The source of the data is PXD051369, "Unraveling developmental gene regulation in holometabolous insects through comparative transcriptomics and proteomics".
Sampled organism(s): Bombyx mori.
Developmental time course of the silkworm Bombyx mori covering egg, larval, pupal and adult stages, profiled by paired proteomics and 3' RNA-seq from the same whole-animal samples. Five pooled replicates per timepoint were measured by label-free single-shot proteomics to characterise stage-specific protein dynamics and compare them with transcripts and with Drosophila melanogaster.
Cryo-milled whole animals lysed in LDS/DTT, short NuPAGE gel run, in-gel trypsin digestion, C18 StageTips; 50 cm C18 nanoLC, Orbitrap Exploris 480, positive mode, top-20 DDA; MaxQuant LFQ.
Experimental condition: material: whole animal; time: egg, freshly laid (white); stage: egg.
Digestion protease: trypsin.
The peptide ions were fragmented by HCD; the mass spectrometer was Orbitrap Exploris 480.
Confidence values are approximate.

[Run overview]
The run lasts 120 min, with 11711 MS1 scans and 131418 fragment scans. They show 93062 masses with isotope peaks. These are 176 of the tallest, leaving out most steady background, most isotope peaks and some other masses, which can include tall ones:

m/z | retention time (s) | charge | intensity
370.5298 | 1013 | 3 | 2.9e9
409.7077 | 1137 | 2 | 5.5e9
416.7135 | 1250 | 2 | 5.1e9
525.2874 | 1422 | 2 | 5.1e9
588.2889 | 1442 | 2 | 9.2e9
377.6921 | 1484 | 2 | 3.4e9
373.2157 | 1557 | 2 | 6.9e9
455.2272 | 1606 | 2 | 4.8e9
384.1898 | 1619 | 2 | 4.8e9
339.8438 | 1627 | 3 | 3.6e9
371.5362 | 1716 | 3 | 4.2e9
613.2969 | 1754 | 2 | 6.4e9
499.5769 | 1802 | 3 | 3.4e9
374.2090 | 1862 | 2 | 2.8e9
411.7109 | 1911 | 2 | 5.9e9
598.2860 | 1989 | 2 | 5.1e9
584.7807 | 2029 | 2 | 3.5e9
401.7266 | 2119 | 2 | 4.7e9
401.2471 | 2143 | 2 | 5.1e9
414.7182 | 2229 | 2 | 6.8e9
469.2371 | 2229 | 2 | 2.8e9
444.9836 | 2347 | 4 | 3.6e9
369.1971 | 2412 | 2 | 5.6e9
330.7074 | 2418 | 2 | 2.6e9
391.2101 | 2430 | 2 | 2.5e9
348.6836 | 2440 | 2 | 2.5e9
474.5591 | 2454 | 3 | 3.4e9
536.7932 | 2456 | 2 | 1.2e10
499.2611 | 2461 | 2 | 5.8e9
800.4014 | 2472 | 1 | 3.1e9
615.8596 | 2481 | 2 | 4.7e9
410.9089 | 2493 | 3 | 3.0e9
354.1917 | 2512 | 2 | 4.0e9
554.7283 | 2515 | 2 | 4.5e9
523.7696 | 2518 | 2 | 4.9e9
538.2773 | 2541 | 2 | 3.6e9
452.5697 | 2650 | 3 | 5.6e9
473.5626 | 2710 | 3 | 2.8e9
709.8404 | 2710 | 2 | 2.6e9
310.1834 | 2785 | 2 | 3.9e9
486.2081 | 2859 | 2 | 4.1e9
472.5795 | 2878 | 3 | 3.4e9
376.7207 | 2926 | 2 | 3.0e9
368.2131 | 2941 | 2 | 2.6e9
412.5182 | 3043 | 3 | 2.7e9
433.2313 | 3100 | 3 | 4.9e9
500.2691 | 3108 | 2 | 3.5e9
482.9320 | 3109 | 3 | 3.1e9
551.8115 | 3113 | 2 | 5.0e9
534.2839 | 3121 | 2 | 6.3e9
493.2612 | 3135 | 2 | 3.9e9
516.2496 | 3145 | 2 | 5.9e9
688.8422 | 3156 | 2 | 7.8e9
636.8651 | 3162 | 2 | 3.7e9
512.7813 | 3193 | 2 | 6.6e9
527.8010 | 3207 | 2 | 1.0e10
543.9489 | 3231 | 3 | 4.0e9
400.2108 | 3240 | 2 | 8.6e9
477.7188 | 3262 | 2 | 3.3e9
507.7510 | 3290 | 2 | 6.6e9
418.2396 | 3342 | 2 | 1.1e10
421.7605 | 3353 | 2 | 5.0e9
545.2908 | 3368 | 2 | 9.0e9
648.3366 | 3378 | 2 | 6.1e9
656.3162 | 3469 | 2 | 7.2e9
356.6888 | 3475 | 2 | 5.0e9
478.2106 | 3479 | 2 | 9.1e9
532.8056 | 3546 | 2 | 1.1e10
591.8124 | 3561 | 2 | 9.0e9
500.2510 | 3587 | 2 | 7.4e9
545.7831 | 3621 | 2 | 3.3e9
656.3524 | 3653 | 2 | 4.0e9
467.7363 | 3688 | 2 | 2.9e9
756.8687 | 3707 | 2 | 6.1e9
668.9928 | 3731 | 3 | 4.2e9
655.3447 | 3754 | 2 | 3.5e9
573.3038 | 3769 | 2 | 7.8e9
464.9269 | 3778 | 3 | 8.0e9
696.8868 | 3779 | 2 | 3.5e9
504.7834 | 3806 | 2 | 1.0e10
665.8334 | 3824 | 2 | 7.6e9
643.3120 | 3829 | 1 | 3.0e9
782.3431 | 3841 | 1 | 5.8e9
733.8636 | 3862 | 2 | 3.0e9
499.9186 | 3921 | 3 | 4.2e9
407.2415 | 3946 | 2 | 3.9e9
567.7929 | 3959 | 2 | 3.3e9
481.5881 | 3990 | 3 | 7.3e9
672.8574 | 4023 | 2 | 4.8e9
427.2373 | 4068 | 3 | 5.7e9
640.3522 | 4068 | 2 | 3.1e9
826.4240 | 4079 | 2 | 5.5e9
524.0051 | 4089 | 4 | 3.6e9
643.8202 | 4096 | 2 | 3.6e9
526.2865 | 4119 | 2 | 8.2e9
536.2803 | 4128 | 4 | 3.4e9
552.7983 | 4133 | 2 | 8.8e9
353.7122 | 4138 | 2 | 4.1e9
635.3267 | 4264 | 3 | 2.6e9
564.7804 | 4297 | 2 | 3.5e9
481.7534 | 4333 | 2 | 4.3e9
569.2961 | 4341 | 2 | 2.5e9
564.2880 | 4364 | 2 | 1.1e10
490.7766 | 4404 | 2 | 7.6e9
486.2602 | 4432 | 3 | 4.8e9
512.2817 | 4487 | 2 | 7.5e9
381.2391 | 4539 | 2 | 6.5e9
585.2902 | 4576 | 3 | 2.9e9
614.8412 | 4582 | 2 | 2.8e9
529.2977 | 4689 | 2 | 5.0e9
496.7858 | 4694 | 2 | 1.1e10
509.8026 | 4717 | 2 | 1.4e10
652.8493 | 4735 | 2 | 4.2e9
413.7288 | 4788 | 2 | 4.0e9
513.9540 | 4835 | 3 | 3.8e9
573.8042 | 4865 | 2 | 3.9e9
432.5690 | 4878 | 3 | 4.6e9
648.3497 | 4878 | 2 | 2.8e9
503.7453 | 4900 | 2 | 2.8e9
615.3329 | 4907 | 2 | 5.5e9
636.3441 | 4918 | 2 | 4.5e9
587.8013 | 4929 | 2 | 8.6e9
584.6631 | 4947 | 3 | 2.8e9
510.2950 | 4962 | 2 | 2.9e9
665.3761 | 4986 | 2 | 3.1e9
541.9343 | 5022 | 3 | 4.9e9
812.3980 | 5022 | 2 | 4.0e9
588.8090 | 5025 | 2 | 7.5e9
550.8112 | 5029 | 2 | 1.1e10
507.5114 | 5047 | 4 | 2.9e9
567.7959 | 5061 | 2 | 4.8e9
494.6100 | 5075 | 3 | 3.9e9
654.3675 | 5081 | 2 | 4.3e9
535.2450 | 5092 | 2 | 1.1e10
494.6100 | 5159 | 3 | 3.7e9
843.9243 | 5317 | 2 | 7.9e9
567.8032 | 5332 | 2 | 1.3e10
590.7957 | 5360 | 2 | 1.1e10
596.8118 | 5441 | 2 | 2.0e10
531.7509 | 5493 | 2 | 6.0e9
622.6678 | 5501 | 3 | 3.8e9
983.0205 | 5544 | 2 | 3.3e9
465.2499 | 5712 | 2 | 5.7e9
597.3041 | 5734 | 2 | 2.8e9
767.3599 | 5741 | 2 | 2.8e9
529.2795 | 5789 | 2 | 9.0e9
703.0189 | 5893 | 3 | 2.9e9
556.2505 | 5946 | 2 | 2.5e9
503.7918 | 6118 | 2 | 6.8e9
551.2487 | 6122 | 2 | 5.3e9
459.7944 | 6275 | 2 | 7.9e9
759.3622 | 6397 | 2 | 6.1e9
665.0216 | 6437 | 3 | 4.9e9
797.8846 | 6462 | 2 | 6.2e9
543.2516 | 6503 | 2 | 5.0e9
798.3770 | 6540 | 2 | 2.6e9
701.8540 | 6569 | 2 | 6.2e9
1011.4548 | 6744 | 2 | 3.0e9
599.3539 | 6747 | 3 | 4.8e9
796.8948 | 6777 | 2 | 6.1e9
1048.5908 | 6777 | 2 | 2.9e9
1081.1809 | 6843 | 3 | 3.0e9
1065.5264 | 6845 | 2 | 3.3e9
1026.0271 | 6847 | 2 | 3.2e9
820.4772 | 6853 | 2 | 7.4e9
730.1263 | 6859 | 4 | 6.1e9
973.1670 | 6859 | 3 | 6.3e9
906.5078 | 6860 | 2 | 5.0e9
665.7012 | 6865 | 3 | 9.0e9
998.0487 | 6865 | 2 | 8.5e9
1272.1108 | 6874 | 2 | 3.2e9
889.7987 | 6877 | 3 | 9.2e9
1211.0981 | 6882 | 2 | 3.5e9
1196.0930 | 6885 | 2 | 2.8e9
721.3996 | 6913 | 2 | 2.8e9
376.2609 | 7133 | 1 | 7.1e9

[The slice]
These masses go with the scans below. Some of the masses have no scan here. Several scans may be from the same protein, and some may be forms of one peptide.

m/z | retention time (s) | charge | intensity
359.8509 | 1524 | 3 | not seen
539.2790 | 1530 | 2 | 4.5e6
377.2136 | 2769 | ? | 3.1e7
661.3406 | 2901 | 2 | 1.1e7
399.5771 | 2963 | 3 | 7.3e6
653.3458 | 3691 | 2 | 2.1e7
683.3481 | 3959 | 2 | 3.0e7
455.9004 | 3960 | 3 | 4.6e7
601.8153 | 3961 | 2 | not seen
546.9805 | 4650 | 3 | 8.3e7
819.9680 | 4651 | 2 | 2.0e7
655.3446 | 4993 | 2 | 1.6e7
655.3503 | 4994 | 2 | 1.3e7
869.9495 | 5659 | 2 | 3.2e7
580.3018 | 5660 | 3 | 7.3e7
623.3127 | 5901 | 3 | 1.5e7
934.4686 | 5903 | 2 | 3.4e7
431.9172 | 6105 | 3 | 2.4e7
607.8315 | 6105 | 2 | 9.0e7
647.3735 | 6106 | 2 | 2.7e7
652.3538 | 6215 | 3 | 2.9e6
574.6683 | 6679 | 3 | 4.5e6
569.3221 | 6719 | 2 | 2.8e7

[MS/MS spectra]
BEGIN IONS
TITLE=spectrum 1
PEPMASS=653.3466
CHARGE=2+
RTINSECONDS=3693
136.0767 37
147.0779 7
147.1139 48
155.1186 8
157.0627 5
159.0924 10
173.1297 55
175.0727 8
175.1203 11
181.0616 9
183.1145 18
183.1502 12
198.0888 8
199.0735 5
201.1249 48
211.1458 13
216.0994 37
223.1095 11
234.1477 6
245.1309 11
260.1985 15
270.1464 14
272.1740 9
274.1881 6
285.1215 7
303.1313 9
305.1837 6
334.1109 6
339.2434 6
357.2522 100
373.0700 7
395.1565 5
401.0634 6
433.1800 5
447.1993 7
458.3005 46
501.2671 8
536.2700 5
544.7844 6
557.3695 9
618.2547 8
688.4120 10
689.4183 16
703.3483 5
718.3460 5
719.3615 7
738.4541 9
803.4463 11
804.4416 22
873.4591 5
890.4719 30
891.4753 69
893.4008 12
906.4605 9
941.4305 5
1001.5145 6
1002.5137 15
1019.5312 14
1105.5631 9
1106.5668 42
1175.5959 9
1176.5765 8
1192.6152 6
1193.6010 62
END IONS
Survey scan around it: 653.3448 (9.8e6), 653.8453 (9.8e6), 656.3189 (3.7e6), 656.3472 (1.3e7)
Fragment matches:
  147.0779 int(SS-CO)
  147.1139 y1
  157.0627 int(SS-H2O)
  173.1297 a2
  175.0727 int(SS)
  183.1145 b2-H2O
  183.1502 int(PL-CO)
  198.0888 int(SQ-H2O)
  201.1249 b2
  211.1458 int(PL)
  216.0994 int(SQ)
  260.1985 y2
  270.1464 b3-H2O
  285.1215 int(SSQ-H2O)
  303.1313 int(SSQ)
  334.1109 int(SDM)
  339.2434 y3-H2O
  357.2522 y3
  433.1800 int(SDMV)
  458.3005 y4
  557.3695 y5
  688.4120 y6
  803.4463 y7
  890.4719 y8
  1105.5631 y10
Putative IDs:
* ISSQSDMVTPLK [99%]

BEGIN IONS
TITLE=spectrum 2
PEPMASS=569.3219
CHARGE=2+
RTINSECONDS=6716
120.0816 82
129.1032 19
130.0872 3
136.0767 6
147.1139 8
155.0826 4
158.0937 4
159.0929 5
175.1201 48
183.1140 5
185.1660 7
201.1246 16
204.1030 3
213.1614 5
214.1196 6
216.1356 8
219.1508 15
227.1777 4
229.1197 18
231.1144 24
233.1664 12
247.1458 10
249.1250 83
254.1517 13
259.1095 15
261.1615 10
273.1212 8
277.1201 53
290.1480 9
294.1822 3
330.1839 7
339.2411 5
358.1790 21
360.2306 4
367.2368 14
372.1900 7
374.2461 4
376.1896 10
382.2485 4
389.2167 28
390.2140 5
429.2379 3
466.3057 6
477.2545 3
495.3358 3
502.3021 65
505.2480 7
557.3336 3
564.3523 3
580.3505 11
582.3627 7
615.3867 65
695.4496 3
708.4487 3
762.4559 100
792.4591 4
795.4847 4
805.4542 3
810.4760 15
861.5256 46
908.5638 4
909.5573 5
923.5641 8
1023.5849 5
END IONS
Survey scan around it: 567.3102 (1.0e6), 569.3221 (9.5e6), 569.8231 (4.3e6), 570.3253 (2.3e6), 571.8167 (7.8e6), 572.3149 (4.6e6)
Fragment matches:
  120.0816 imm(F)
  158.0937 y1-NH3
  175.1201 y1
  185.1660 int(IV-CO)
  213.1614 int(IV)
  219.1508 int(FV-CO)
  227.1777 int(LI)
  233.1664 int(FL-CO)
  247.1458 int(FV)
  249.1250 a2
  259.1095 b2-H2O
  261.1615 int(FL)
  273.1212 y2-NH3
  277.1201 b2
  290.1480 y2
  358.1790 b3-H2O
  360.2306 int(VFL)
  372.1900 y3-NH3
  374.2461 int(FLI)
  376.1896 b3
  389.2167 y3
  502.3021 y4
  505.2480 b4-H2O
  615.3867 y5
  762.4559 y6
  861.5256 y7
Putative IDs:
* EFVFLIVDR [99%]

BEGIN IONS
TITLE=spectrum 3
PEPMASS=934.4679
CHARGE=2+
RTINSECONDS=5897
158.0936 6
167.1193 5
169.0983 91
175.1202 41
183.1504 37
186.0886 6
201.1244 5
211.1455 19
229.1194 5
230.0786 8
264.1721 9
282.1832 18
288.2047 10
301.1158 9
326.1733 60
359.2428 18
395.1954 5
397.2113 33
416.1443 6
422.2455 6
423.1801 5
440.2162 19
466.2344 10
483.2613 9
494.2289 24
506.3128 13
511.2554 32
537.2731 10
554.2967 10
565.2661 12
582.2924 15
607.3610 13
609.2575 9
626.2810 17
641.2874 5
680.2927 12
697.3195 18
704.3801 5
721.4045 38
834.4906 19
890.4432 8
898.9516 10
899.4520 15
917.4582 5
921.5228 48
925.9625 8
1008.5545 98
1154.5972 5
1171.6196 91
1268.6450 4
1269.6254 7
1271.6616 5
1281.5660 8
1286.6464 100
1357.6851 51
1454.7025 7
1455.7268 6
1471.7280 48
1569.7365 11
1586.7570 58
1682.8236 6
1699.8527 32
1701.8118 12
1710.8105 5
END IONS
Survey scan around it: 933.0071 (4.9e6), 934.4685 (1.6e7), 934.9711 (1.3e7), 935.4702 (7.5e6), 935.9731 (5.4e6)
Fragment matches:
  158.0936 y1-NH3
  169.0983 b2
  175.1202 y1
  183.1504 int(PL-CO)
  186.0886 int(NA)
  201.1244 int(SI)
  211.1455 int(PL)
  229.1194 int(LD)
  230.0786 int(DN)
  264.1721 b3-H2O
  282.1832 b3
  288.2047 y2
  301.1158 int(DNA)
  326.1733 int(PLD)
  359.2428 y3
  397.2113 b4
  416.1443 int(DNAD)
  440.2162 int(PLDN)
  483.2613 a5
  494.2289 b5-NH3
  506.3128 y4
  511.2554 b5
  554.2967 a6
  565.2661 b6-NH3
  582.2924 b6
  607.3610 y5
  626.2810 int(PLDNAD)
  680.2927 b7-NH3
  697.3195 b7
  704.3801 y6-NH3
  721.4045 y6
  834.4906 y7
  890.4432 y16-NH3^2
  898.9516 y16^2
  899.4520 y16^2 M+1
  921.5228 y8
  925.9625 precursor-NH3^2
  1008.5545 y9
  1154.5972 y10-NH3
  1171.6196 y10
  1268.6450 y11-H2O
  1269.6254 y11-NH3
  1286.6464 y11
  1357.6851 y12
  1454.7025 y13-NH3
  1471.7280 y13
  1569.7365 y14-NH3
  1586.7570 y14
  1682.8236 y15-NH3
  1699.8527 y15
Putative IDs:
* APLDNADYSSINTFALR [99%]

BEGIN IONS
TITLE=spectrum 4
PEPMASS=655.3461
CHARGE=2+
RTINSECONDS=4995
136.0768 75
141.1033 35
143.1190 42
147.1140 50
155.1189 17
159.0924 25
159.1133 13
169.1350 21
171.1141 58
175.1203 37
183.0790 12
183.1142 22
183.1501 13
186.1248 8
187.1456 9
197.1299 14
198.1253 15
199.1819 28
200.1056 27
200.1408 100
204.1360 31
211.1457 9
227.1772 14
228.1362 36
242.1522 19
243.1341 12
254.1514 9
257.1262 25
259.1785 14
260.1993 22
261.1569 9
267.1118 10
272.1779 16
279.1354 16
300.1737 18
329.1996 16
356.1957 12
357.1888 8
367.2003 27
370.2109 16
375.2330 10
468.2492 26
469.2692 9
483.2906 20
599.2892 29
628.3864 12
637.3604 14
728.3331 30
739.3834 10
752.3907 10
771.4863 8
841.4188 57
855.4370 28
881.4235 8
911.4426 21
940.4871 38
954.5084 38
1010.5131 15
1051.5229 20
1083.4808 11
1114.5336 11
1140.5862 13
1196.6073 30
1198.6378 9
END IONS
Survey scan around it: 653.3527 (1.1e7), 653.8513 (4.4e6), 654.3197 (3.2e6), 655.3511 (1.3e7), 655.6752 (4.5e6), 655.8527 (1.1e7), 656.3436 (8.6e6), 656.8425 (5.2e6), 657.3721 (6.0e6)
Fragment matches:
  136.0768 imm(Y)
  143.1190 a2
  147.1140 y1
  171.1141 b2
  186.1248 y2-H2O
  204.1360 y2
  242.1522 b3
  257.1262 int(GAQ)
  356.1957 int(GAQV)
  367.2003 y3
  370.2109 b4
  468.2492 y4
  599.2892 y5
  728.3331 y6
  841.4188 y7
  940.4871 y8
  1051.5229 y9-NH3
  1196.6073 y11
Putative IDs:
* IGAQVLEMTYGK [99%]

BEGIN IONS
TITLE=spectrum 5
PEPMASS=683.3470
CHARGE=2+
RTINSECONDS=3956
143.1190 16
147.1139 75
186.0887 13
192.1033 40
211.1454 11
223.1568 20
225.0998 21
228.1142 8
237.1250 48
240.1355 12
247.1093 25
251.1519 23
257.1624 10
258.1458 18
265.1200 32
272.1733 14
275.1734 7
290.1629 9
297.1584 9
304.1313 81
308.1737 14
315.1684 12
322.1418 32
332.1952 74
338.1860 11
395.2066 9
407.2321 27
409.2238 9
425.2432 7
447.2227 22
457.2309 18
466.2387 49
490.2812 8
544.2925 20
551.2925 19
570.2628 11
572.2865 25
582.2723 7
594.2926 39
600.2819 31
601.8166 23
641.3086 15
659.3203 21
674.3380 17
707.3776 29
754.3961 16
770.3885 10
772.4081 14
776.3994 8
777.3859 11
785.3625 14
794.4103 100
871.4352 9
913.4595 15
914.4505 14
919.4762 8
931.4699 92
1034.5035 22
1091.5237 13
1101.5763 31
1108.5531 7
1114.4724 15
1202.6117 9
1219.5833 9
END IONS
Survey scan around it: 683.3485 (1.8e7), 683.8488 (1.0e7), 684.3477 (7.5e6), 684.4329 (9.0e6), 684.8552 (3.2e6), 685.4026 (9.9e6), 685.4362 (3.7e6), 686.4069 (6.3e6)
Fragment matches:
  147.1139 y1
  186.0887 int(GQ)
  223.1568 int(IH-CO)
  225.0998 int(HS)
  237.1250 a2
  247.1093 b2-H2O
  251.1519 int(IH)
  257.1624 y2-H2O
  258.1458 y2-NH3
  265.1200 b2
  275.1734 y2
  304.1313 b3-H2O
  308.1737 int(GIH)
  315.1684 y3-NH3
  322.1418 b3
  332.1952 y3
  338.1860 int(IHS)
  395.2066 int(GIHS)
  409.2238 int(TGIH)
  447.2227 y4
  457.2309 y8-H2O^2
  466.2387 y8^2
  544.2925 a5
  551.2925 y10^2
  572.2865 b5
  594.2926 y5
  601.8166 y11^2
  641.3086 b6-H2O
  659.3203 b6
  674.3380 precursor-H2O^2
  707.3776 y6
  754.3961 b7-H2O
  772.4081 b7
  776.3994 y7-H2O
  777.3859 y7-NH3
  794.4103 y7
  913.4595 y8-H2O
  914.4505 y8-NH3
  919.4762 b8
  931.4699 y8
  1034.5035 b9
  1091.5237 b10
  1101.5763 y10
  1219.5833 b11
Putative IDs:
* YTGIHSIFDGQK [99%]

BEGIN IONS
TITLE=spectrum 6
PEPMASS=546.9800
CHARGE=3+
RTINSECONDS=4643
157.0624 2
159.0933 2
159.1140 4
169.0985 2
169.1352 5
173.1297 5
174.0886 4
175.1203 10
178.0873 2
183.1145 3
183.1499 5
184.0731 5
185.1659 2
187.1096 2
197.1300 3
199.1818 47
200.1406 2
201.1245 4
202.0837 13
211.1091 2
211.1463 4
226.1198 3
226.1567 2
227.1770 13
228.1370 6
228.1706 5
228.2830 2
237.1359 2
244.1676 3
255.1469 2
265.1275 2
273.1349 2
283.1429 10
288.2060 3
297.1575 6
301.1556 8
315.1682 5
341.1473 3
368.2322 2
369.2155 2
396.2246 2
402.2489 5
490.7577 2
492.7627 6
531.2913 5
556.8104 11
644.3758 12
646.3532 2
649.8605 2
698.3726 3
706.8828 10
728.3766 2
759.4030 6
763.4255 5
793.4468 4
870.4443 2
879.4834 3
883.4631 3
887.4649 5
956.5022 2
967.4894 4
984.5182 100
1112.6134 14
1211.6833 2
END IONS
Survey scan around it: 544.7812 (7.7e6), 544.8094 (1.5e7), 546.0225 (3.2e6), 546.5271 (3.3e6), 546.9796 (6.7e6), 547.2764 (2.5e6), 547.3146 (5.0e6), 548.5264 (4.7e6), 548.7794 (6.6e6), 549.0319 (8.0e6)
Fragment matches:
  159.1140 int(SV-CO)
  169.0985 int(SV-H2O)
  174.0886 int(NS-CO)
  175.1203 y1
  184.0731 int(NS-H2O)
  187.1096 int(SV)
  199.1818 a2
  200.1406 int(LN-CO)
  202.0837 int(NS)
  226.1198 int(PQ)
  226.1567 int(KP)
  227.1770 b2
  228.1370 int(LN)
  228.1706 int(VK)
  288.2060 y2
  297.1575 int(LNS-H2O)
  315.1682 int(LNS)
  341.1473 int(PQD)
  402.2489 y3
  492.7627 y8^2
  531.2913 y4
  556.8104 y9^2
  644.3758 y5
  649.8605 y11^2
  698.3726 y12-NH3^2
  706.8828 y12^2
  759.4030 y6
  763.4255 y13^2
  870.4443 y7-NH3
  887.4649 y7
  967.4894 y8-NH3
  984.5182 y8
  1112.6134 y9
  1211.6833 y10
Putative IDs:
* ILNSVKPQDLENLR [99%]

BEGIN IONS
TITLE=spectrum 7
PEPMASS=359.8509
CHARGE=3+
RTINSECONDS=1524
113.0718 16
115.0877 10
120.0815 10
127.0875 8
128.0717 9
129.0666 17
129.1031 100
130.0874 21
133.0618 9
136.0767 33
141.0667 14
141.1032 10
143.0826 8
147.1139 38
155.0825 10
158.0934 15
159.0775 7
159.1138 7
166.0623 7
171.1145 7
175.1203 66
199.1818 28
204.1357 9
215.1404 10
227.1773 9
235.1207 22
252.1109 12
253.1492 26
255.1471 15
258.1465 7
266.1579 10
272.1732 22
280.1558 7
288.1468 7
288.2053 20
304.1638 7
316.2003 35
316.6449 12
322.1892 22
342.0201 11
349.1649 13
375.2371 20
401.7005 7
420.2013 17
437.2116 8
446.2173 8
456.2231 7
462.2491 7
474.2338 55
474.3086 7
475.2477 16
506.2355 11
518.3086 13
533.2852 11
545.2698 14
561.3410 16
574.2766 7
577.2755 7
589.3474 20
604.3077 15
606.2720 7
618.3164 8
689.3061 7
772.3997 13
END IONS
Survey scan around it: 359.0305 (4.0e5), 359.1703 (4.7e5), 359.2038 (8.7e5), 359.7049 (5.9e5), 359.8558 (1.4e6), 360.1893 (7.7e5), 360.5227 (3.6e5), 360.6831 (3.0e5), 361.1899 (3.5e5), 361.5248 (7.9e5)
Fragment matches:
  141.1032 a2
  158.0934 y1-NH3
  175.1203 y1
  255.1471 y2-NH3
  272.1732 y2
  288.1468 b3-H2O
  349.1649 int(PHN)
  420.2013 b4
  456.2231 y4-H2O
  462.2491 int(PHNL)
  474.2338 y4
  533.2852 b5
  545.2698 y5
  772.3997 y7
Putative IDs:
* APHNLADSPR [90%]

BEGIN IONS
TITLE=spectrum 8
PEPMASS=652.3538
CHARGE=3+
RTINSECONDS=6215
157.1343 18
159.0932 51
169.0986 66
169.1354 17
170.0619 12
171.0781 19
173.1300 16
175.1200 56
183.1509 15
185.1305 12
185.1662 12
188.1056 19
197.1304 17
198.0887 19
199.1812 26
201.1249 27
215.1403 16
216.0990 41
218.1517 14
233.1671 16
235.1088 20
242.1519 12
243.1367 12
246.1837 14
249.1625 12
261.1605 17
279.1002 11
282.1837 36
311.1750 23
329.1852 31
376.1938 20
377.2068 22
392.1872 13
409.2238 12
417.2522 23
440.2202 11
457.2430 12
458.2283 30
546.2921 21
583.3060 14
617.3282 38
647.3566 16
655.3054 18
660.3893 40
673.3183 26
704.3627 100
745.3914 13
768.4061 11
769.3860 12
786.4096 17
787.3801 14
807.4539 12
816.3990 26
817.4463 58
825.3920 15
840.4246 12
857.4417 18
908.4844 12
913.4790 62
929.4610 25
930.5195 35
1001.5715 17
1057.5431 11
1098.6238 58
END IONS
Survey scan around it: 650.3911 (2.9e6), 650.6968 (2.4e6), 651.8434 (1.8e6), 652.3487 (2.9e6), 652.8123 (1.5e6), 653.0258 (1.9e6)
Fragment matches:
  157.1343 int(IA-CO)
  169.0986 int(AP)
  185.1305 int(IA)
  188.1056 a2
  197.1304 int(TI-H2O)
  198.0887 b2-H2O
  201.1249 y2-NH3
  215.1403 int(TI)
  216.0990 b2
  218.1517 y2
  242.1519 int(QI)
  243.1367 int(IE)
  282.1837 int(IAP)
  311.1750 b3-H2O
  329.1852 b3
  409.2238 y8^2
  417.2522 y4
  440.2202 b4-H2O
  458.2283 b4
  546.2921 y5
  617.3282 y6
  655.3054 b6-H2O
  673.3183 b6
  704.3627 y7
  769.3860 b7-NH3
  786.4096 b7
  817.4463 y8
  840.4246 b8-NH3
  857.4417 b8
  1001.5715 y10
  1098.6238 y11
Putative IDs:
* NTIESQIAPALLSAEAQAK [99%]

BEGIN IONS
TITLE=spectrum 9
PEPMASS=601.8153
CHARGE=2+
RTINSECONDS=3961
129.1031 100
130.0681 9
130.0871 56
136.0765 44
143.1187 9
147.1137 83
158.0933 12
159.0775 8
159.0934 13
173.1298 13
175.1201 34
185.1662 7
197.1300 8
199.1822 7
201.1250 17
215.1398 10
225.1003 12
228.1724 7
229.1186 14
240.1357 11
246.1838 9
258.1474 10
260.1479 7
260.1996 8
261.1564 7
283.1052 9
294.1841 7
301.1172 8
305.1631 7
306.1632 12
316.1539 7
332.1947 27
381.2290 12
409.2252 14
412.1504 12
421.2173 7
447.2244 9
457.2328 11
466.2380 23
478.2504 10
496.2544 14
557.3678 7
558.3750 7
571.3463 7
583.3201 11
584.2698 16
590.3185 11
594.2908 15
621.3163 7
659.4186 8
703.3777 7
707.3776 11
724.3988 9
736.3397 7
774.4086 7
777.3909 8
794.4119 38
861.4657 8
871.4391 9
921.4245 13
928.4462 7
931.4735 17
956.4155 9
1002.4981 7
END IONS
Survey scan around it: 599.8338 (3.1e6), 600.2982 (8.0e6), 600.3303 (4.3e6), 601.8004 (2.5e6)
Against scan 5, the neutral mass is about 163.06 Da lighter. The peaks in common include scan 5's y1, y3, y4, y5, y6, y7, y8 and y8^2. Shifted by that mass: scan 5's b3 to 159.0775 (b2 here), b5 to 409.2252 (b4 here), b6 to 496.2544 (b5 here), b9 to 871.4391 (b8 here), b10 to 928.4462 (b9 here).
Fragment matches:
  129.1031 y1-H2O
  130.0871 y1-NH3
  147.1137 y1
  159.0775 b2
  258.1474 y2-NH3
  301.1172 int(DGQ)
  332.1947 y3
  381.2290 a4
  409.2252 b4
  447.2244 y4
  457.2328 y8-H2O^2
  466.2380 y8^2
  478.2504 b5-H2O
  496.2544 b5
  594.2908 y5
  707.3776 y6
  777.3909 y7-NH3
  794.4119 y7
  871.4391 b8
  928.4462 b9
  931.4735 y8
Putative IDs:
* TGIHSIFDGQK [99%]

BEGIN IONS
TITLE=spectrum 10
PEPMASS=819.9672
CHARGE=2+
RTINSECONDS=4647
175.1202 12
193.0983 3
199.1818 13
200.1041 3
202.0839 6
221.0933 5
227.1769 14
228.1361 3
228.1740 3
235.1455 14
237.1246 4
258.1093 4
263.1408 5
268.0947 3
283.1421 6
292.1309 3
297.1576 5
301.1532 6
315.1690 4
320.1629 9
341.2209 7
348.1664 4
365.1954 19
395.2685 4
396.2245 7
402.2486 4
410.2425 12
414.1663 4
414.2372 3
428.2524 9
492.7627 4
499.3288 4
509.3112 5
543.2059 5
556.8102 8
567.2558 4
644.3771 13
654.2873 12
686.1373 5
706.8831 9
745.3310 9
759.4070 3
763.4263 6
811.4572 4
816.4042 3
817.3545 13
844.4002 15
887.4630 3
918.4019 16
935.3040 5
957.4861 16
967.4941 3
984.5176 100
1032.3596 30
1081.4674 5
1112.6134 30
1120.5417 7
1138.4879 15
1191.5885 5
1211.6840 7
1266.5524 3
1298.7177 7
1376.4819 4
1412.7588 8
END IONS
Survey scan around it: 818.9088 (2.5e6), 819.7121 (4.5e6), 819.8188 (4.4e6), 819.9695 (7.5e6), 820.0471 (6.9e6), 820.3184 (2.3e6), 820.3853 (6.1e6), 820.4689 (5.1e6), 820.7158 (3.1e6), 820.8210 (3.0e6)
The same neutral mass as scan 6, at another charge and at about the same time. Shared peaks include scan 6's y7, y8, y8^2, y9, y9^2, y10, y12^2 and y13^2.
Fragment matches:
  175.1202 y1
  199.1818 a2
  202.0839 int(NS)
  227.1769 b2
  228.1361 int(LN)
  228.1740 int(VK)
  283.1421 int(NSV-H2O)
  297.1576 int(LNS-H2O)
  301.1532 int(NSV)
  315.1690 int(LNS)
  341.2209 b3
  402.2486 y3
  410.2425 b4-H2O
  414.2372 int(LNSV)
  428.2524 b4
  492.7627 y8^2
  509.3112 b5-H2O
  556.8102 y9^2
  644.3771 y5
  706.8831 y12^2
  759.4070 y6
  763.4263 y13^2
  811.4572 precursor-NH3^2
  887.4630 y7
  967.4941 y8-NH3
  984.5176 y8
  1112.6134 y9
  1211.6840 y10
  1298.7177 y11
  1412.7588 y12
Putative IDs:
* ILNSVKPQDLENLR [99%]

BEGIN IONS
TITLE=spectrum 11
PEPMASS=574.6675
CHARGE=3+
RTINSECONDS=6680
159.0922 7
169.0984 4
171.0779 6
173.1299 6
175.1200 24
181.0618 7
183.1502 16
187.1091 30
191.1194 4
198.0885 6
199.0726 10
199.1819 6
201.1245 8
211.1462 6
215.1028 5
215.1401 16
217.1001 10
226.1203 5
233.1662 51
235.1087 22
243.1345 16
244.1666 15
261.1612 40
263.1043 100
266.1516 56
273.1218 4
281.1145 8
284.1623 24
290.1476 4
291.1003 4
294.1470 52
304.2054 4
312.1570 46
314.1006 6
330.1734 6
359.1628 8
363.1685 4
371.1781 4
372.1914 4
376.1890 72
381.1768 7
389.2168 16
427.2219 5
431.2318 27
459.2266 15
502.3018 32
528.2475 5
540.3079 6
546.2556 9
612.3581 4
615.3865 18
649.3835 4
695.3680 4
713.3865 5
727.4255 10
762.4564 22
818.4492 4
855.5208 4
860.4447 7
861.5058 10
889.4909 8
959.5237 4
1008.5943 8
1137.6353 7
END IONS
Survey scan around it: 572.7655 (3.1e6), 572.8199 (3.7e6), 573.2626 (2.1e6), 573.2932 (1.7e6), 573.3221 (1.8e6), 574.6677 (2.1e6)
Fragment matches:
  175.1200 y1
  215.1401 a2
  243.1345 b2
  273.1218 y2-NH3
  284.1623 b5-NH3^2
  290.1476 y2
  372.1914 y3-NH3
  376.1890 int(EFV)
  389.2168 y3
  502.3018 y4
  615.3865 y5
  713.3865 b6
  762.4564 y6
  959.5237 b8
  1008.5943 y8
  1137.6353 y9
Putative IDs:
* IEVNKEFVFLIVDR via the M+1 peak [90%]

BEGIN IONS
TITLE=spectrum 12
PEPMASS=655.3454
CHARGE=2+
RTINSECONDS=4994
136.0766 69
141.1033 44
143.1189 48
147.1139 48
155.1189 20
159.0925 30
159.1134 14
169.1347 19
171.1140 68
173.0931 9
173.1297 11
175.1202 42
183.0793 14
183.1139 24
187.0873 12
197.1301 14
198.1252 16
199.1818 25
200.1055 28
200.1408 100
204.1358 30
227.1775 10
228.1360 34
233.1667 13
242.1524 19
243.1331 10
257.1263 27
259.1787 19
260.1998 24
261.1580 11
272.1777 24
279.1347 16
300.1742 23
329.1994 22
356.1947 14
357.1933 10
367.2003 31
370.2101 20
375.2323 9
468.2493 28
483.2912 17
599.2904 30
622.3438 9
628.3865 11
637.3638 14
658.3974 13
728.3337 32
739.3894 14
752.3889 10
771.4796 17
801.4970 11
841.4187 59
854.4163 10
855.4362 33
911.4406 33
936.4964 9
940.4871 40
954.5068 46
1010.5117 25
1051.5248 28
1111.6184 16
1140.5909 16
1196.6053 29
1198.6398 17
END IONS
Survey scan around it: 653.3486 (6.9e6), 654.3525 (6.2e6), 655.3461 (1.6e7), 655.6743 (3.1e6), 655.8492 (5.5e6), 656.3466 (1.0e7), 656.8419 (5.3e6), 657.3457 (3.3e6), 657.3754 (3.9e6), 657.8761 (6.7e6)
Same precursor as scan 4 and at about the same time. Shared peaks include scan 4's y2, y3, y4, y5, y6, y7, y8 and y11.
Fragment matches:
  136.0766 imm(Y)
  143.1189 a2
  147.1139 y1
  171.1140 b2
  204.1358 y2
  242.1524 b3
  257.1263 int(GAQ)
  356.1947 int(GAQV)
  367.2003 y3
  370.2101 b4
  468.2493 y4
  599.2904 y5
  728.3337 y6
  841.4187 y7
  940.4871 y8
  1051.5248 y9-NH3
  1196.6053 y11
Putative IDs:
* IGAQVLEMTYGK [99%]

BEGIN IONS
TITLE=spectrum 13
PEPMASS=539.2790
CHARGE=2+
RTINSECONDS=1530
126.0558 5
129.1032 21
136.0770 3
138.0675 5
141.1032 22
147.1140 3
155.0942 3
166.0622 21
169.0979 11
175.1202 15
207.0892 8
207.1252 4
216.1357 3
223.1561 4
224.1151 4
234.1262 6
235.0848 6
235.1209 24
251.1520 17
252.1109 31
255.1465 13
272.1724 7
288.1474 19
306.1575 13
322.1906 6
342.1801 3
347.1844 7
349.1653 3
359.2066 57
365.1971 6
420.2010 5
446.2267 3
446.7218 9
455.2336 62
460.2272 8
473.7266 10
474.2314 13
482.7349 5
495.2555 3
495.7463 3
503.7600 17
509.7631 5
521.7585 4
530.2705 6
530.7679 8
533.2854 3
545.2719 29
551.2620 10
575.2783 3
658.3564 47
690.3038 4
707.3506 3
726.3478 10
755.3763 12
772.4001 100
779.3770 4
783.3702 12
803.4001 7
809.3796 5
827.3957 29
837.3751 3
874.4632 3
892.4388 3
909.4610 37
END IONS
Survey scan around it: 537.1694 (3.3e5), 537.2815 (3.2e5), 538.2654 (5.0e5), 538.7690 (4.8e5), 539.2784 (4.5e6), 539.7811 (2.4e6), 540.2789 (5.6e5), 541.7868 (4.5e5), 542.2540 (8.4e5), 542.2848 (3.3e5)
Same neutral mass as scan 7, in a different charge state and at about the same time. The peaks in common include scan 7's b4, b5, y1, y2, y4, y5 and y7.
Fragment matches:
  141.1032 a2
  169.0979 b2
  175.1202 y1
  207.1252 int(PH-CO)
  224.1151 int(HN-CO)
  235.1209 int(PH)
  252.1109 int(HN)
  255.1465 y2-NH3
  272.1724 y2
  288.1474 b3-H2O
  306.1575 b3
  342.1801 y3-NH3
  349.1653 int(PHN)
  359.2066 y3
  365.1971 int(HNL)
  420.2010 b4
  446.2267 y8-H2O^2
  446.7218 y8-NH3^2
  455.2336 y8^2
  474.2314 y4
  503.7600 y9^2
  530.2705 precursor-H2O^2
  530.7679 precursor-NH3^2
  533.2854 b5
  545.2719 y5
  658.3564 y6
  755.3763 y7-NH3
  772.4001 y7
  892.4388 y8-NH3
  909.4610 y8
Putative IDs:
* APHNLADSPR [99%]

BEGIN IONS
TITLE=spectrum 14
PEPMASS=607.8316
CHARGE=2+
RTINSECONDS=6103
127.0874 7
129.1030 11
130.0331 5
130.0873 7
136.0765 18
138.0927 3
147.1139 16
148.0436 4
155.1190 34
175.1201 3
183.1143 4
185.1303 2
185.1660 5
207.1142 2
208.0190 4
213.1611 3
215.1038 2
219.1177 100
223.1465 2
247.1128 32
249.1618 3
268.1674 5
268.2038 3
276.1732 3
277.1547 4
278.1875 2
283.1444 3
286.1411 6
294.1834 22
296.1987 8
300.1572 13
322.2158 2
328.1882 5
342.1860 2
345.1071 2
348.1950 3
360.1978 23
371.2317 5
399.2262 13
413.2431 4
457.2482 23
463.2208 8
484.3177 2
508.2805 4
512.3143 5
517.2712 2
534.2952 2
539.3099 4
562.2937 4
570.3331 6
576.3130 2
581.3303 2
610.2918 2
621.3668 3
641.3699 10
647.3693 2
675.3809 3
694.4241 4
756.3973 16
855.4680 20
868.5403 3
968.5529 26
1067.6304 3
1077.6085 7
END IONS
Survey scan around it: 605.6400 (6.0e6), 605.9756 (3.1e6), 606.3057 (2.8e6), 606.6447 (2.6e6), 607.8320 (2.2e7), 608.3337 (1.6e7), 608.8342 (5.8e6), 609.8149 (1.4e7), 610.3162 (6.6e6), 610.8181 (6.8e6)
Fragment matches:
  129.1030 y1-H2O
  130.0873 y1-NH3
  136.0765 imm(Y)
  147.1139 y1
  183.1143 b2-CH4SO
  185.1303 int(AL)
  185.1660 int(VL-CO)
  213.1611 int(VL)
  215.1038 int(VD)
  219.1177 a2
  247.1128 b2
  276.1732 y2-H2O
  277.1547 y2-NH3
  286.1411 int(VDA)
  294.1834 y2
  296.1987 b3-CH4SO
  300.1572 int(DAL)
  328.1882 int(LVD)
  342.1860 b3-H2O
  348.1950 int(ALY)
  360.1978 b3
  399.2262 int(LVDA)
  457.2482 y3
  463.2208 int(DALY)
  570.3331 y4
  581.3303 b6-CH4SO
  641.3699 y5
  756.3973 y6
  855.4680 y7
  968.5529 y8
  1067.6304 y9
Putative IDs:
* M(ox)VLVDALYFK [99%]

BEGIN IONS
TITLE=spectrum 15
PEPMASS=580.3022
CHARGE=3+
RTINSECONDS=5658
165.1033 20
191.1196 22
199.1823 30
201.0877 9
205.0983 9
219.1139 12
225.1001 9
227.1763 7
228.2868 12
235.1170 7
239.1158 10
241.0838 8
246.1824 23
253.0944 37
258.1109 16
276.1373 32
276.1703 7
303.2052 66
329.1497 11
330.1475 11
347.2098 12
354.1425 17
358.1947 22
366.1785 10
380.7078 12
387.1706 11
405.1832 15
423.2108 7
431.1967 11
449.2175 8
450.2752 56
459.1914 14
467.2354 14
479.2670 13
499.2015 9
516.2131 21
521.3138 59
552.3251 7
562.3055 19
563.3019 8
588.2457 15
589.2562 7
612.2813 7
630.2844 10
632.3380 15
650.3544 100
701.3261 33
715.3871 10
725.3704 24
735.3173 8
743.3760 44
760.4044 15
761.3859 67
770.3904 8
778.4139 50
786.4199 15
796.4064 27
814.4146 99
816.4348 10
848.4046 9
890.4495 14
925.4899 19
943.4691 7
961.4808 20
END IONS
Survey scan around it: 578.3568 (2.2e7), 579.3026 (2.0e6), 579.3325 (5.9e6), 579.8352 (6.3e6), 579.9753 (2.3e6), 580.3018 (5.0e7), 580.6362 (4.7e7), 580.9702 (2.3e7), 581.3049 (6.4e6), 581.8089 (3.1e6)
Fragment matches:
  191.1196 int(AF-CO)
  199.1823 a2
  201.0877 int(EA)
  205.0983 int(FG)
  219.1139 int(AF)
  225.1001 int(DH-CO)
  227.1763 b2
  239.1158 int(HT)
  246.1824 y2
  253.0944 int(DH)
  258.1109 int(QE)
  276.1373 int(FQ)
  303.2052 y3
  329.1497 int(QEA)
  354.1425 int(DHT)
  366.1785 int(LDH)
  380.7078 y7-H2O^2
  450.2752 y4
  479.2670 b4
  521.3138 y5
  562.3055 b5-H2O
  632.3380 y6-H2O
  650.3544 y6
  725.3704 b6-H2O
  743.3760 b6
  760.4044 y7-H2O
  761.3859 y7-NH3
  778.4139 y7
  786.4199 a7
  796.4064 b7-H2O
  814.4146 b7
  925.4899 y8
  943.4691 b8-H2O
  961.4808 b8
Putative IDs:
* LLDHTYAFQEAFGVK [99%]

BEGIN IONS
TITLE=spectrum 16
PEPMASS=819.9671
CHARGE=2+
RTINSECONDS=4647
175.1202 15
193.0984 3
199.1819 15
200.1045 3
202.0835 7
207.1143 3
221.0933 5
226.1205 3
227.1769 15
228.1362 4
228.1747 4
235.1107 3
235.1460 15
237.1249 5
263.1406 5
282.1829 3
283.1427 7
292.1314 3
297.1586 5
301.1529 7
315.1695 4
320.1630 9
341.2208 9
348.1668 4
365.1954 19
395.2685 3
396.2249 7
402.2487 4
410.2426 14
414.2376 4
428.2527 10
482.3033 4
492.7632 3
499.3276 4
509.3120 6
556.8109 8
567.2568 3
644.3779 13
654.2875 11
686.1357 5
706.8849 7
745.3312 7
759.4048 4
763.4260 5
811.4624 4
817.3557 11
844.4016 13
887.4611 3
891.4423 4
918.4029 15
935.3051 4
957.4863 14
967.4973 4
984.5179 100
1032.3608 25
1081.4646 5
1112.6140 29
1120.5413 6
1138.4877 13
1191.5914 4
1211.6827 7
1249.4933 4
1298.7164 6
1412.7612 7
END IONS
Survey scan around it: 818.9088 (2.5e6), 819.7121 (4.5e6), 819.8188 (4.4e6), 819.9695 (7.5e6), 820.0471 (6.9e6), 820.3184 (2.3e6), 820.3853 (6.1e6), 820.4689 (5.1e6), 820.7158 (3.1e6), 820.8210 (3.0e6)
The same precursor as scan 10 and at about the same time. Shared peaks include that scan's y8^2, y9, y9^2, y10, y11, y12, y12^2 and y13^2.
Fragment matches:
  175.1202 y1
  199.1819 a2
  202.0835 int(NS)
  226.1205 int(PQ)
  227.1769 b2
  228.1362 int(LN)
  228.1747 int(VK)
  283.1427 int(NSV-H2O)
  297.1586 int(LNS-H2O)
  301.1529 int(NSV)
  315.1695 int(LNS)
  341.2208 b3
  402.2487 y3
  410.2426 b4-H2O
  414.2376 int(LNSV)
  428.2527 b4
  492.7632 y8^2
  509.3120 b5-H2O
  556.8109 y9^2
  644.3779 y5
  706.8849 y12^2
  759.4048 y6
  763.4260 y13^2
  811.4624 precursor-NH3^2
  887.4611 y7
  967.4973 y8-NH3
  984.5179 y8
  1112.6140 y9
  1211.6827 y10
  1298.7164 y11
  1412.7612 y12
Putative IDs:
* ILNSVKPQDLENLR [99%]

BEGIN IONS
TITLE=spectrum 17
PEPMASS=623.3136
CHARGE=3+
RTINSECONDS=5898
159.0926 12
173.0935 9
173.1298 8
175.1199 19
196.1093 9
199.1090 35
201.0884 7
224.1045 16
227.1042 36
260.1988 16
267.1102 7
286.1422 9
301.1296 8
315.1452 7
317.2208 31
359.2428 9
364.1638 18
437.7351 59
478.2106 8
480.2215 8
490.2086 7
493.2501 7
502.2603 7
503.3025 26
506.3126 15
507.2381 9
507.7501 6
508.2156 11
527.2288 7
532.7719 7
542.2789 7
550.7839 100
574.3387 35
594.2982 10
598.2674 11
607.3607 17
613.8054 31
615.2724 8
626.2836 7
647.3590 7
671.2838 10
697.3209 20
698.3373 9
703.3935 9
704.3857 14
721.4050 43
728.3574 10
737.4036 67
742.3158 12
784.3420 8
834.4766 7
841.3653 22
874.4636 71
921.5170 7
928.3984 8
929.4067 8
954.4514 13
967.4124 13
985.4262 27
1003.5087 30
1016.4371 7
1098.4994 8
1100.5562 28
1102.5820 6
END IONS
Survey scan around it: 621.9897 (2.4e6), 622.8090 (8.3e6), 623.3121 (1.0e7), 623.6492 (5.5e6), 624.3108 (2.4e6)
Same neutral mass as scan 3, at another charge and at about the same time. The peaks in common include that scan's b7, y1, y3, y4, y5, y6 and y8.
Fragment matches:
  175.1199 y1
  359.2428 y3
  506.3126 y4
  607.3607 y5
  697.3209 b7
  703.3935 y6-H2O
  721.4050 y6
  921.5170 y8
  929.4067 b9-H2O
  1016.4371 b10-H2O
Putative IDs:
* APLDNADYSSINTFALR [99%]

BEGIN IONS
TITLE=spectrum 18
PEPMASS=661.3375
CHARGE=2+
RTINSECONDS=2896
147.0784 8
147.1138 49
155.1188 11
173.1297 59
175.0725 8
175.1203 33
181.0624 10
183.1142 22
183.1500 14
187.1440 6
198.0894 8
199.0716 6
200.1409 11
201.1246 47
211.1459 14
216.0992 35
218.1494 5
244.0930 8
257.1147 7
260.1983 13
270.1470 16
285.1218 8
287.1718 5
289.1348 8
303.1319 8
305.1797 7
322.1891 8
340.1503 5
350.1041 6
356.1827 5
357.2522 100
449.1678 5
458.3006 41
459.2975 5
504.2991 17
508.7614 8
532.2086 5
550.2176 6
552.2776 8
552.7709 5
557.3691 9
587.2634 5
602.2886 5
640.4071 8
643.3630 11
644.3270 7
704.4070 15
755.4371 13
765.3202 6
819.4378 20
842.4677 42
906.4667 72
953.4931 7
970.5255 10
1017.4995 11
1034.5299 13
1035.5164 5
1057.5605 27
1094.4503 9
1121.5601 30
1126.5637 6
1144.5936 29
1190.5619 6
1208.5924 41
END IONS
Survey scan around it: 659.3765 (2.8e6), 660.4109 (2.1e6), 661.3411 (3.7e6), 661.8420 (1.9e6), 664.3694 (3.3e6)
Compared with scan 1, this peptide measures about 15.98 Da heavier. The peaks in common include that scan's b2, y1, y2, y3, y4 and y5. Moved by the same mass: that scan's y6 to 704.4070, y7 to 819.4378, y8 to 906.4667, y10 to 1121.5601.
Fragment matches:
  147.0784 int(SS-CO)
  147.1138 y1
  173.1297 a2
  175.0725 int(SS)
  183.1142 b2-H2O
  183.1500 int(PL-CO)
  198.0894 int(SQ-H2O)
  201.1246 b2
  211.1459 int(PL)
  216.0992 int(SQ)
  260.1983 y2
  270.1470 b3-H2O
  285.1218 int(SSQ-H2O)
  303.1319 int(SSQ)
  350.1041 int(SDM(ox))
  357.2522 y3
  458.3006 y4
  508.7614 y9-H2O^2
  552.2776 y10-H2O^2
  552.7709 y10-NH3^2
  557.3691 y5
  640.4071 y6-CH4SO
  704.4070 y6
  755.4371 y7-CH4SO
  765.3202 b7
  819.4378 y7
  842.4677 y8-CH4SO
  906.4667 y8
  970.5255 y9-CH4SO
  1017.4995 y9-NH3
  1034.5299 y9
  1057.5605 y10-CH4SO
  1121.5601 y10
  1144.5936 y11-CH4SO
  1208.5924 y11
Putative IDs:
* ISSQSDM(ox)VTPLK [90%]

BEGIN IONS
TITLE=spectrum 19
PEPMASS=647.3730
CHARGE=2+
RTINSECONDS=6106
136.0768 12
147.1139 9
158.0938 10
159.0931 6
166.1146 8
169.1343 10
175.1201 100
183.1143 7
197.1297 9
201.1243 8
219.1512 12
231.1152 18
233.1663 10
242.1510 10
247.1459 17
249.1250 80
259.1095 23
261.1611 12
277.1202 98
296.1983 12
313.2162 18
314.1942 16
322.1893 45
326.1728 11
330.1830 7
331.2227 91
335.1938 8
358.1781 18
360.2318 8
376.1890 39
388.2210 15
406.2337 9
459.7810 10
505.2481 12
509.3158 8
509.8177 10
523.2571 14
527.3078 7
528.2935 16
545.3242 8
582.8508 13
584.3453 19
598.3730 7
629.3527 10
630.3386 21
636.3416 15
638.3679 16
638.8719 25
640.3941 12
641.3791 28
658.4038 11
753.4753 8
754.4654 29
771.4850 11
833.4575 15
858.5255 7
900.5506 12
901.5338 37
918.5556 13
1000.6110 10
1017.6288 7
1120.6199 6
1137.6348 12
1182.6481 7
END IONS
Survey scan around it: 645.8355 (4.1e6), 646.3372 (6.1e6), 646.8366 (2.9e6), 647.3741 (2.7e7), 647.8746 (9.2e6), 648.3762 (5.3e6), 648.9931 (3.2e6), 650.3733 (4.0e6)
Against scan 2, the neutral mass is about 156.10 Da heavier. Shared peaks include that scan's b2, b3 and y1. Moved by the same mass: scan 2's y3 to 545.3242 (y4 here), y4 to 658.4038 (y5 here), y5 to 771.4850 (y6 here), y6 to 918.5556 (y7 here), y7 to 1017.6288 (y8 here).
Fragment matches:
  158.0938 y1-NH3
  175.1201 y1
  219.1512 int(FV-CO)
  233.1663 int(FL-CO)
  247.1459 int(FV)
  249.1250 a2
  259.1095 b2-H2O
  261.1611 int(FL)
  277.1202 b2
  314.1942 y2-NH3
  331.2227 y2
  358.1781 b3-H2O
  360.2318 int(VFL)
  376.1890 b3
  459.7810 y7^2
  505.2481 b4-H2O
  509.3158 y8^2
  523.2571 b4
  527.3078 y4-H2O
  528.2935 y4-NH3
  545.3242 y4
  582.8508 y9^2
  636.3416 b5
  638.3679 precursor-H2O^2
  638.8719 precursor-H2O^2 M+1
  640.3941 y5-H2O
  641.3791 y5-NH3
  658.4038 y5
  753.4753 y6-H2O
  754.4654 y6-NH3
  771.4850 y6
  900.5506 y7-H2O
  901.5338 y7-NH3
  918.5556 y7
  1017.6288 y8
Putative IDs:
* EFVFLIVDRR [99%]

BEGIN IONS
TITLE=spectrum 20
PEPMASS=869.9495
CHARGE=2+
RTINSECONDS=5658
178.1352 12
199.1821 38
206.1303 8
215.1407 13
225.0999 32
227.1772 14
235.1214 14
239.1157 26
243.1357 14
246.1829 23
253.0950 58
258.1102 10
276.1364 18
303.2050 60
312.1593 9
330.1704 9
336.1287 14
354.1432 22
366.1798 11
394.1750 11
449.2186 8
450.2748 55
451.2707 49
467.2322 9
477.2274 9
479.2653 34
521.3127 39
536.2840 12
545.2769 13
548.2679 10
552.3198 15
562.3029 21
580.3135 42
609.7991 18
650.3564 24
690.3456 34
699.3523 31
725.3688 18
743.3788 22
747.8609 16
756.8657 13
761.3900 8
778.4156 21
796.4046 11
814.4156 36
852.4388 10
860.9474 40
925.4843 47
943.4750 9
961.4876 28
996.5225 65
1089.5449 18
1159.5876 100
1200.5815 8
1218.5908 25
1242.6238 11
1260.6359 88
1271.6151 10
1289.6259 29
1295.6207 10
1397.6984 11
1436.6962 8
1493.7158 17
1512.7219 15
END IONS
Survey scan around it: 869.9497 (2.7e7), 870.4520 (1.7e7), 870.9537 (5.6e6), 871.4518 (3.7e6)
The same neutral mass as scan 15, at another charge and at about the same time. The peaks in common include scan 15's b8, y2, y3, y4, y5, y6, y7 and y8.
Fragment matches:
  199.1821 a2
  225.0999 int(DH-CO)
  227.1772 b2
  239.1157 int(HT)
  246.1829 y2
  253.0950 int(DH)
  258.1102 int(QE)
  276.1364 int(FQ)
  303.2050 y3
  354.1432 int(DHT)
  366.1798 int(LDH)
  450.2748 y4
  451.2707 a4
  467.2322 int(LDHT)
  479.2653 b4
  521.3127 y5
  545.2769 b9^2
  552.3198 a5
  562.3029 b5-H2O
  580.3135 b5
  609.7991 b10^2
  650.3564 y6
  690.3456 y12-H2O^2
  699.3523 y12^2
  725.3688 b6-H2O
  743.3788 b6
  747.8609 y13-H2O^2
  756.8657 y13^2
  761.3900 y7-NH3
  778.4156 y7
  796.4046 b7-H2O
  814.4156 b7
  860.9474 precursor-H2O^2
  925.4843 y8
  943.4750 b8-H2O
  961.4876 b8
  996.5225 y9
  1089.5449 b9
  1159.5876 y10
  1200.5815 b10-H2O
  1218.5908 b10
  1242.6238 y11-H2O
  1260.6359 y11
  1271.6151 b11-H2O
  1289.6259 b11
  1397.6984 y12
  1436.6962 b12
  1493.7158 b13
  1512.7219 y13
Putative IDs:
* LLDHTYAFQEAFGVK [99%]

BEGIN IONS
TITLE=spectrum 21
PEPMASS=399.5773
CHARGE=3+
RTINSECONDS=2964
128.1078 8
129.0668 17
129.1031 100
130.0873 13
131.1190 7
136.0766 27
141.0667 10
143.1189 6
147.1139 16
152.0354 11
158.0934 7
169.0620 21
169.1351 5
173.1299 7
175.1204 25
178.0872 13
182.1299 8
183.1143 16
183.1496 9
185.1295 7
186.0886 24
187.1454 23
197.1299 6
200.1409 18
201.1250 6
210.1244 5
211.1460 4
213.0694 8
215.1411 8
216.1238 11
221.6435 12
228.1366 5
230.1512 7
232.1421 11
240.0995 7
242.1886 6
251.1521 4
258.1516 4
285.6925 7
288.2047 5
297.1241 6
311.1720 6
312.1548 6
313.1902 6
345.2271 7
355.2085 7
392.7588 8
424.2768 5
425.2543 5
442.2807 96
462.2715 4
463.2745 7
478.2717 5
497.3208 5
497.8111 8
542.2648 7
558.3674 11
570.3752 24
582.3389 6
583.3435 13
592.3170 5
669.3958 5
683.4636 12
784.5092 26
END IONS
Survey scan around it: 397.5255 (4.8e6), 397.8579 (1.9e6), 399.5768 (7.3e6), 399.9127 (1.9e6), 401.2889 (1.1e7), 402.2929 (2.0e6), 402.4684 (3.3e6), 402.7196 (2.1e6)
Fragment matches:
  158.0934 a2
  169.0620 b2-NH3
  175.1204 y1
  186.0886 b2
  221.6435 y4^2
  232.1421 y2
  285.6925 y5^2
  297.1241 b3-NH3
  345.2271 y3
  392.7588 y7^2
  425.2543 y4-NH3
  442.2807 y4
  497.3208 y9-H2O^2
  497.8111 y9-NH3^2
  570.3752 y5
  683.4636 y6
  784.5092 y7
Putative IDs:
* GQQVTLKPIGR [99%]

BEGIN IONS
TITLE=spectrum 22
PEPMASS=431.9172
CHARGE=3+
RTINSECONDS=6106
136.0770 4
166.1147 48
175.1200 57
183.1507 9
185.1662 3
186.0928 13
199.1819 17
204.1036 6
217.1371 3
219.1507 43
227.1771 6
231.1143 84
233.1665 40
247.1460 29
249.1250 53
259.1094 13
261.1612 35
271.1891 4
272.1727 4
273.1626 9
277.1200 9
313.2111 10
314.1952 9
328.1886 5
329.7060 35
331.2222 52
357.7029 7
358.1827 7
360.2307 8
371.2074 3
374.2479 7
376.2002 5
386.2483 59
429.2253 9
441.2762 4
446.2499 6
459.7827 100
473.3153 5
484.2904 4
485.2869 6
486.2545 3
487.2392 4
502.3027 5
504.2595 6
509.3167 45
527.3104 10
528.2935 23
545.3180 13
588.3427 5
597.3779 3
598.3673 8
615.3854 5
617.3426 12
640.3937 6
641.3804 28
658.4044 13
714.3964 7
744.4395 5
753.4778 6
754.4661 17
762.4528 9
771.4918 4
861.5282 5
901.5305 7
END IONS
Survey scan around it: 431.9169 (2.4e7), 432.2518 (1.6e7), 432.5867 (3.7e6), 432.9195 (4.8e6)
The same neutral mass as scan 19, in a different charge state and at about the same time. Recurring here: scan 19's b2, y1, y2, y4, y5, y6, y7^2 and y8^2.
Fragment matches:
  166.1147 y2^2
  175.1200 y1
  199.1819 int(LI-CO)
  219.1507 int(FV-CO)
  227.1771 int(LI)
  233.1665 int(FL-CO)
  247.1460 int(FV)
  249.1250 a2
  259.1094 b2-H2O
  261.1612 int(FL)
  273.1626 y4^2
  277.1200 b2
  313.2111 y2-H2O
  314.1952 y2-NH3
  328.1886 int(IVD)
  329.7060 y5^2
  331.2222 y2
  358.1827 b3-H2O
  360.2307 int(VFL)
  371.2074 int(VDR)
  374.2479 int(FLI)
  386.2483 y6^2
  429.2253 y3-NH3
  441.2762 int(LIVD)
  446.2499 y3
  459.7827 y7^2
  473.3153 int(VFLI)
  484.2904 int(IVDR)
  509.3167 y8^2
  527.3104 y4-H2O
  528.2935 y4-NH3
  545.3180 y4
  640.3937 y5-H2O
  641.3804 y5-NH3
  658.4044 y5
  753.4778 y6-H2O
  754.4661 y6-NH3
  771.4918 y6
  901.5305 y7-NH3
Putative IDs:
* EFVFLIVDRR [99%]

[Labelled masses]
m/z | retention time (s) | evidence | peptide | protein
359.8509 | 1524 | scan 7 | APHNLADSPR | Serpin-32 (C0J8I1)
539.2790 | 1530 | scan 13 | APHNLADSPR | Serpin-32 (C0J8I1)
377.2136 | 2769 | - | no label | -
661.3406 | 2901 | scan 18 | ISSQSDM(ox)VTPLK | Serpin-32 (C0J8I1)
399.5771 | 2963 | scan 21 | GQQVTLKPIGR | TNase-like domain-containing protein (A0A8R1WKQ1)
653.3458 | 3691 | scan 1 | ISSQSDMVTPLK | Serpin-32 (C0J8I1)
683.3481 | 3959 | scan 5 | YTGIHSIFDGQK | Serpin-32 (C0J8I1)
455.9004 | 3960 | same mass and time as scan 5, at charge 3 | YTGIHSIFDGQK | Serpin-32 (C0J8I1)
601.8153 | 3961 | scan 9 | TGIHSIFDGQK | Serpin-32 (C0J8I1)
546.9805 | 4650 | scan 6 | ILNSVKPQDLENLR | Serpin-32 (C0J8I1)
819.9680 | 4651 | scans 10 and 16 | ILNSVKPQDLENLR | Serpin-32 (C0J8I1)
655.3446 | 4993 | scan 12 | IGAQVLEMTYGK | Serpin-32 (C0J8I1)
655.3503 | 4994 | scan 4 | IGAQVLEMTYGK | Serpin-32 (C0J8I1)
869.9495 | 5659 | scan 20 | LLDHTYAFQEAFGVK | Serpin-32 (C0J8I1)
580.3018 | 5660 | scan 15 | LLDHTYAFQEAFGVK | Serpin-32 (C0J8I1)
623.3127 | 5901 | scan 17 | APLDNADYSSINTFALR | Serpin-32 (C0J8I1)
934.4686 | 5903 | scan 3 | APLDNADYSSINTFALR | Serpin-32 (C0J8I1)
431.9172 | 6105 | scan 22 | EFVFLIVDRR | Serpin-32 (C0J8I1)
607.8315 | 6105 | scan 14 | M(ox)VLVDALYFK | Serpin-32 (C0J8I1)
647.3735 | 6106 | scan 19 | EFVFLIVDRR | Serpin-32 (C0J8I1)
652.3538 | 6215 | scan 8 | NTIESQIAPALLSAEAQAK | TNase-like domain-containing protein (A0A8R1WKQ1)
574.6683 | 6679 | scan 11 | IEVNKEFVFLIVDR via the M+1 peak | Serpin-32 (C0J8I1)
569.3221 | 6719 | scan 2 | EFVFLIVDR | Serpin-32 (C0J8I1)

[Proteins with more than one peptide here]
- Scans 1, 2, 3, 4, 5, 6, 7, 9, 10, 11, 12, 13, 14, 15, 16, 17, 18, 19, 20 and 22: 12 peptides of Serpin-32 (C0J8I1). These scans cover residues 15-46, 163-186, 221-242, 294-317 and 365-379 of its 395 residues.
- Scans 8 and 21: 2 peptides of TNase-like domain-containing protein (101741756, A0A8R1WKQ1). These scans cover residues 123-133 and 180-198 of its 270 residues.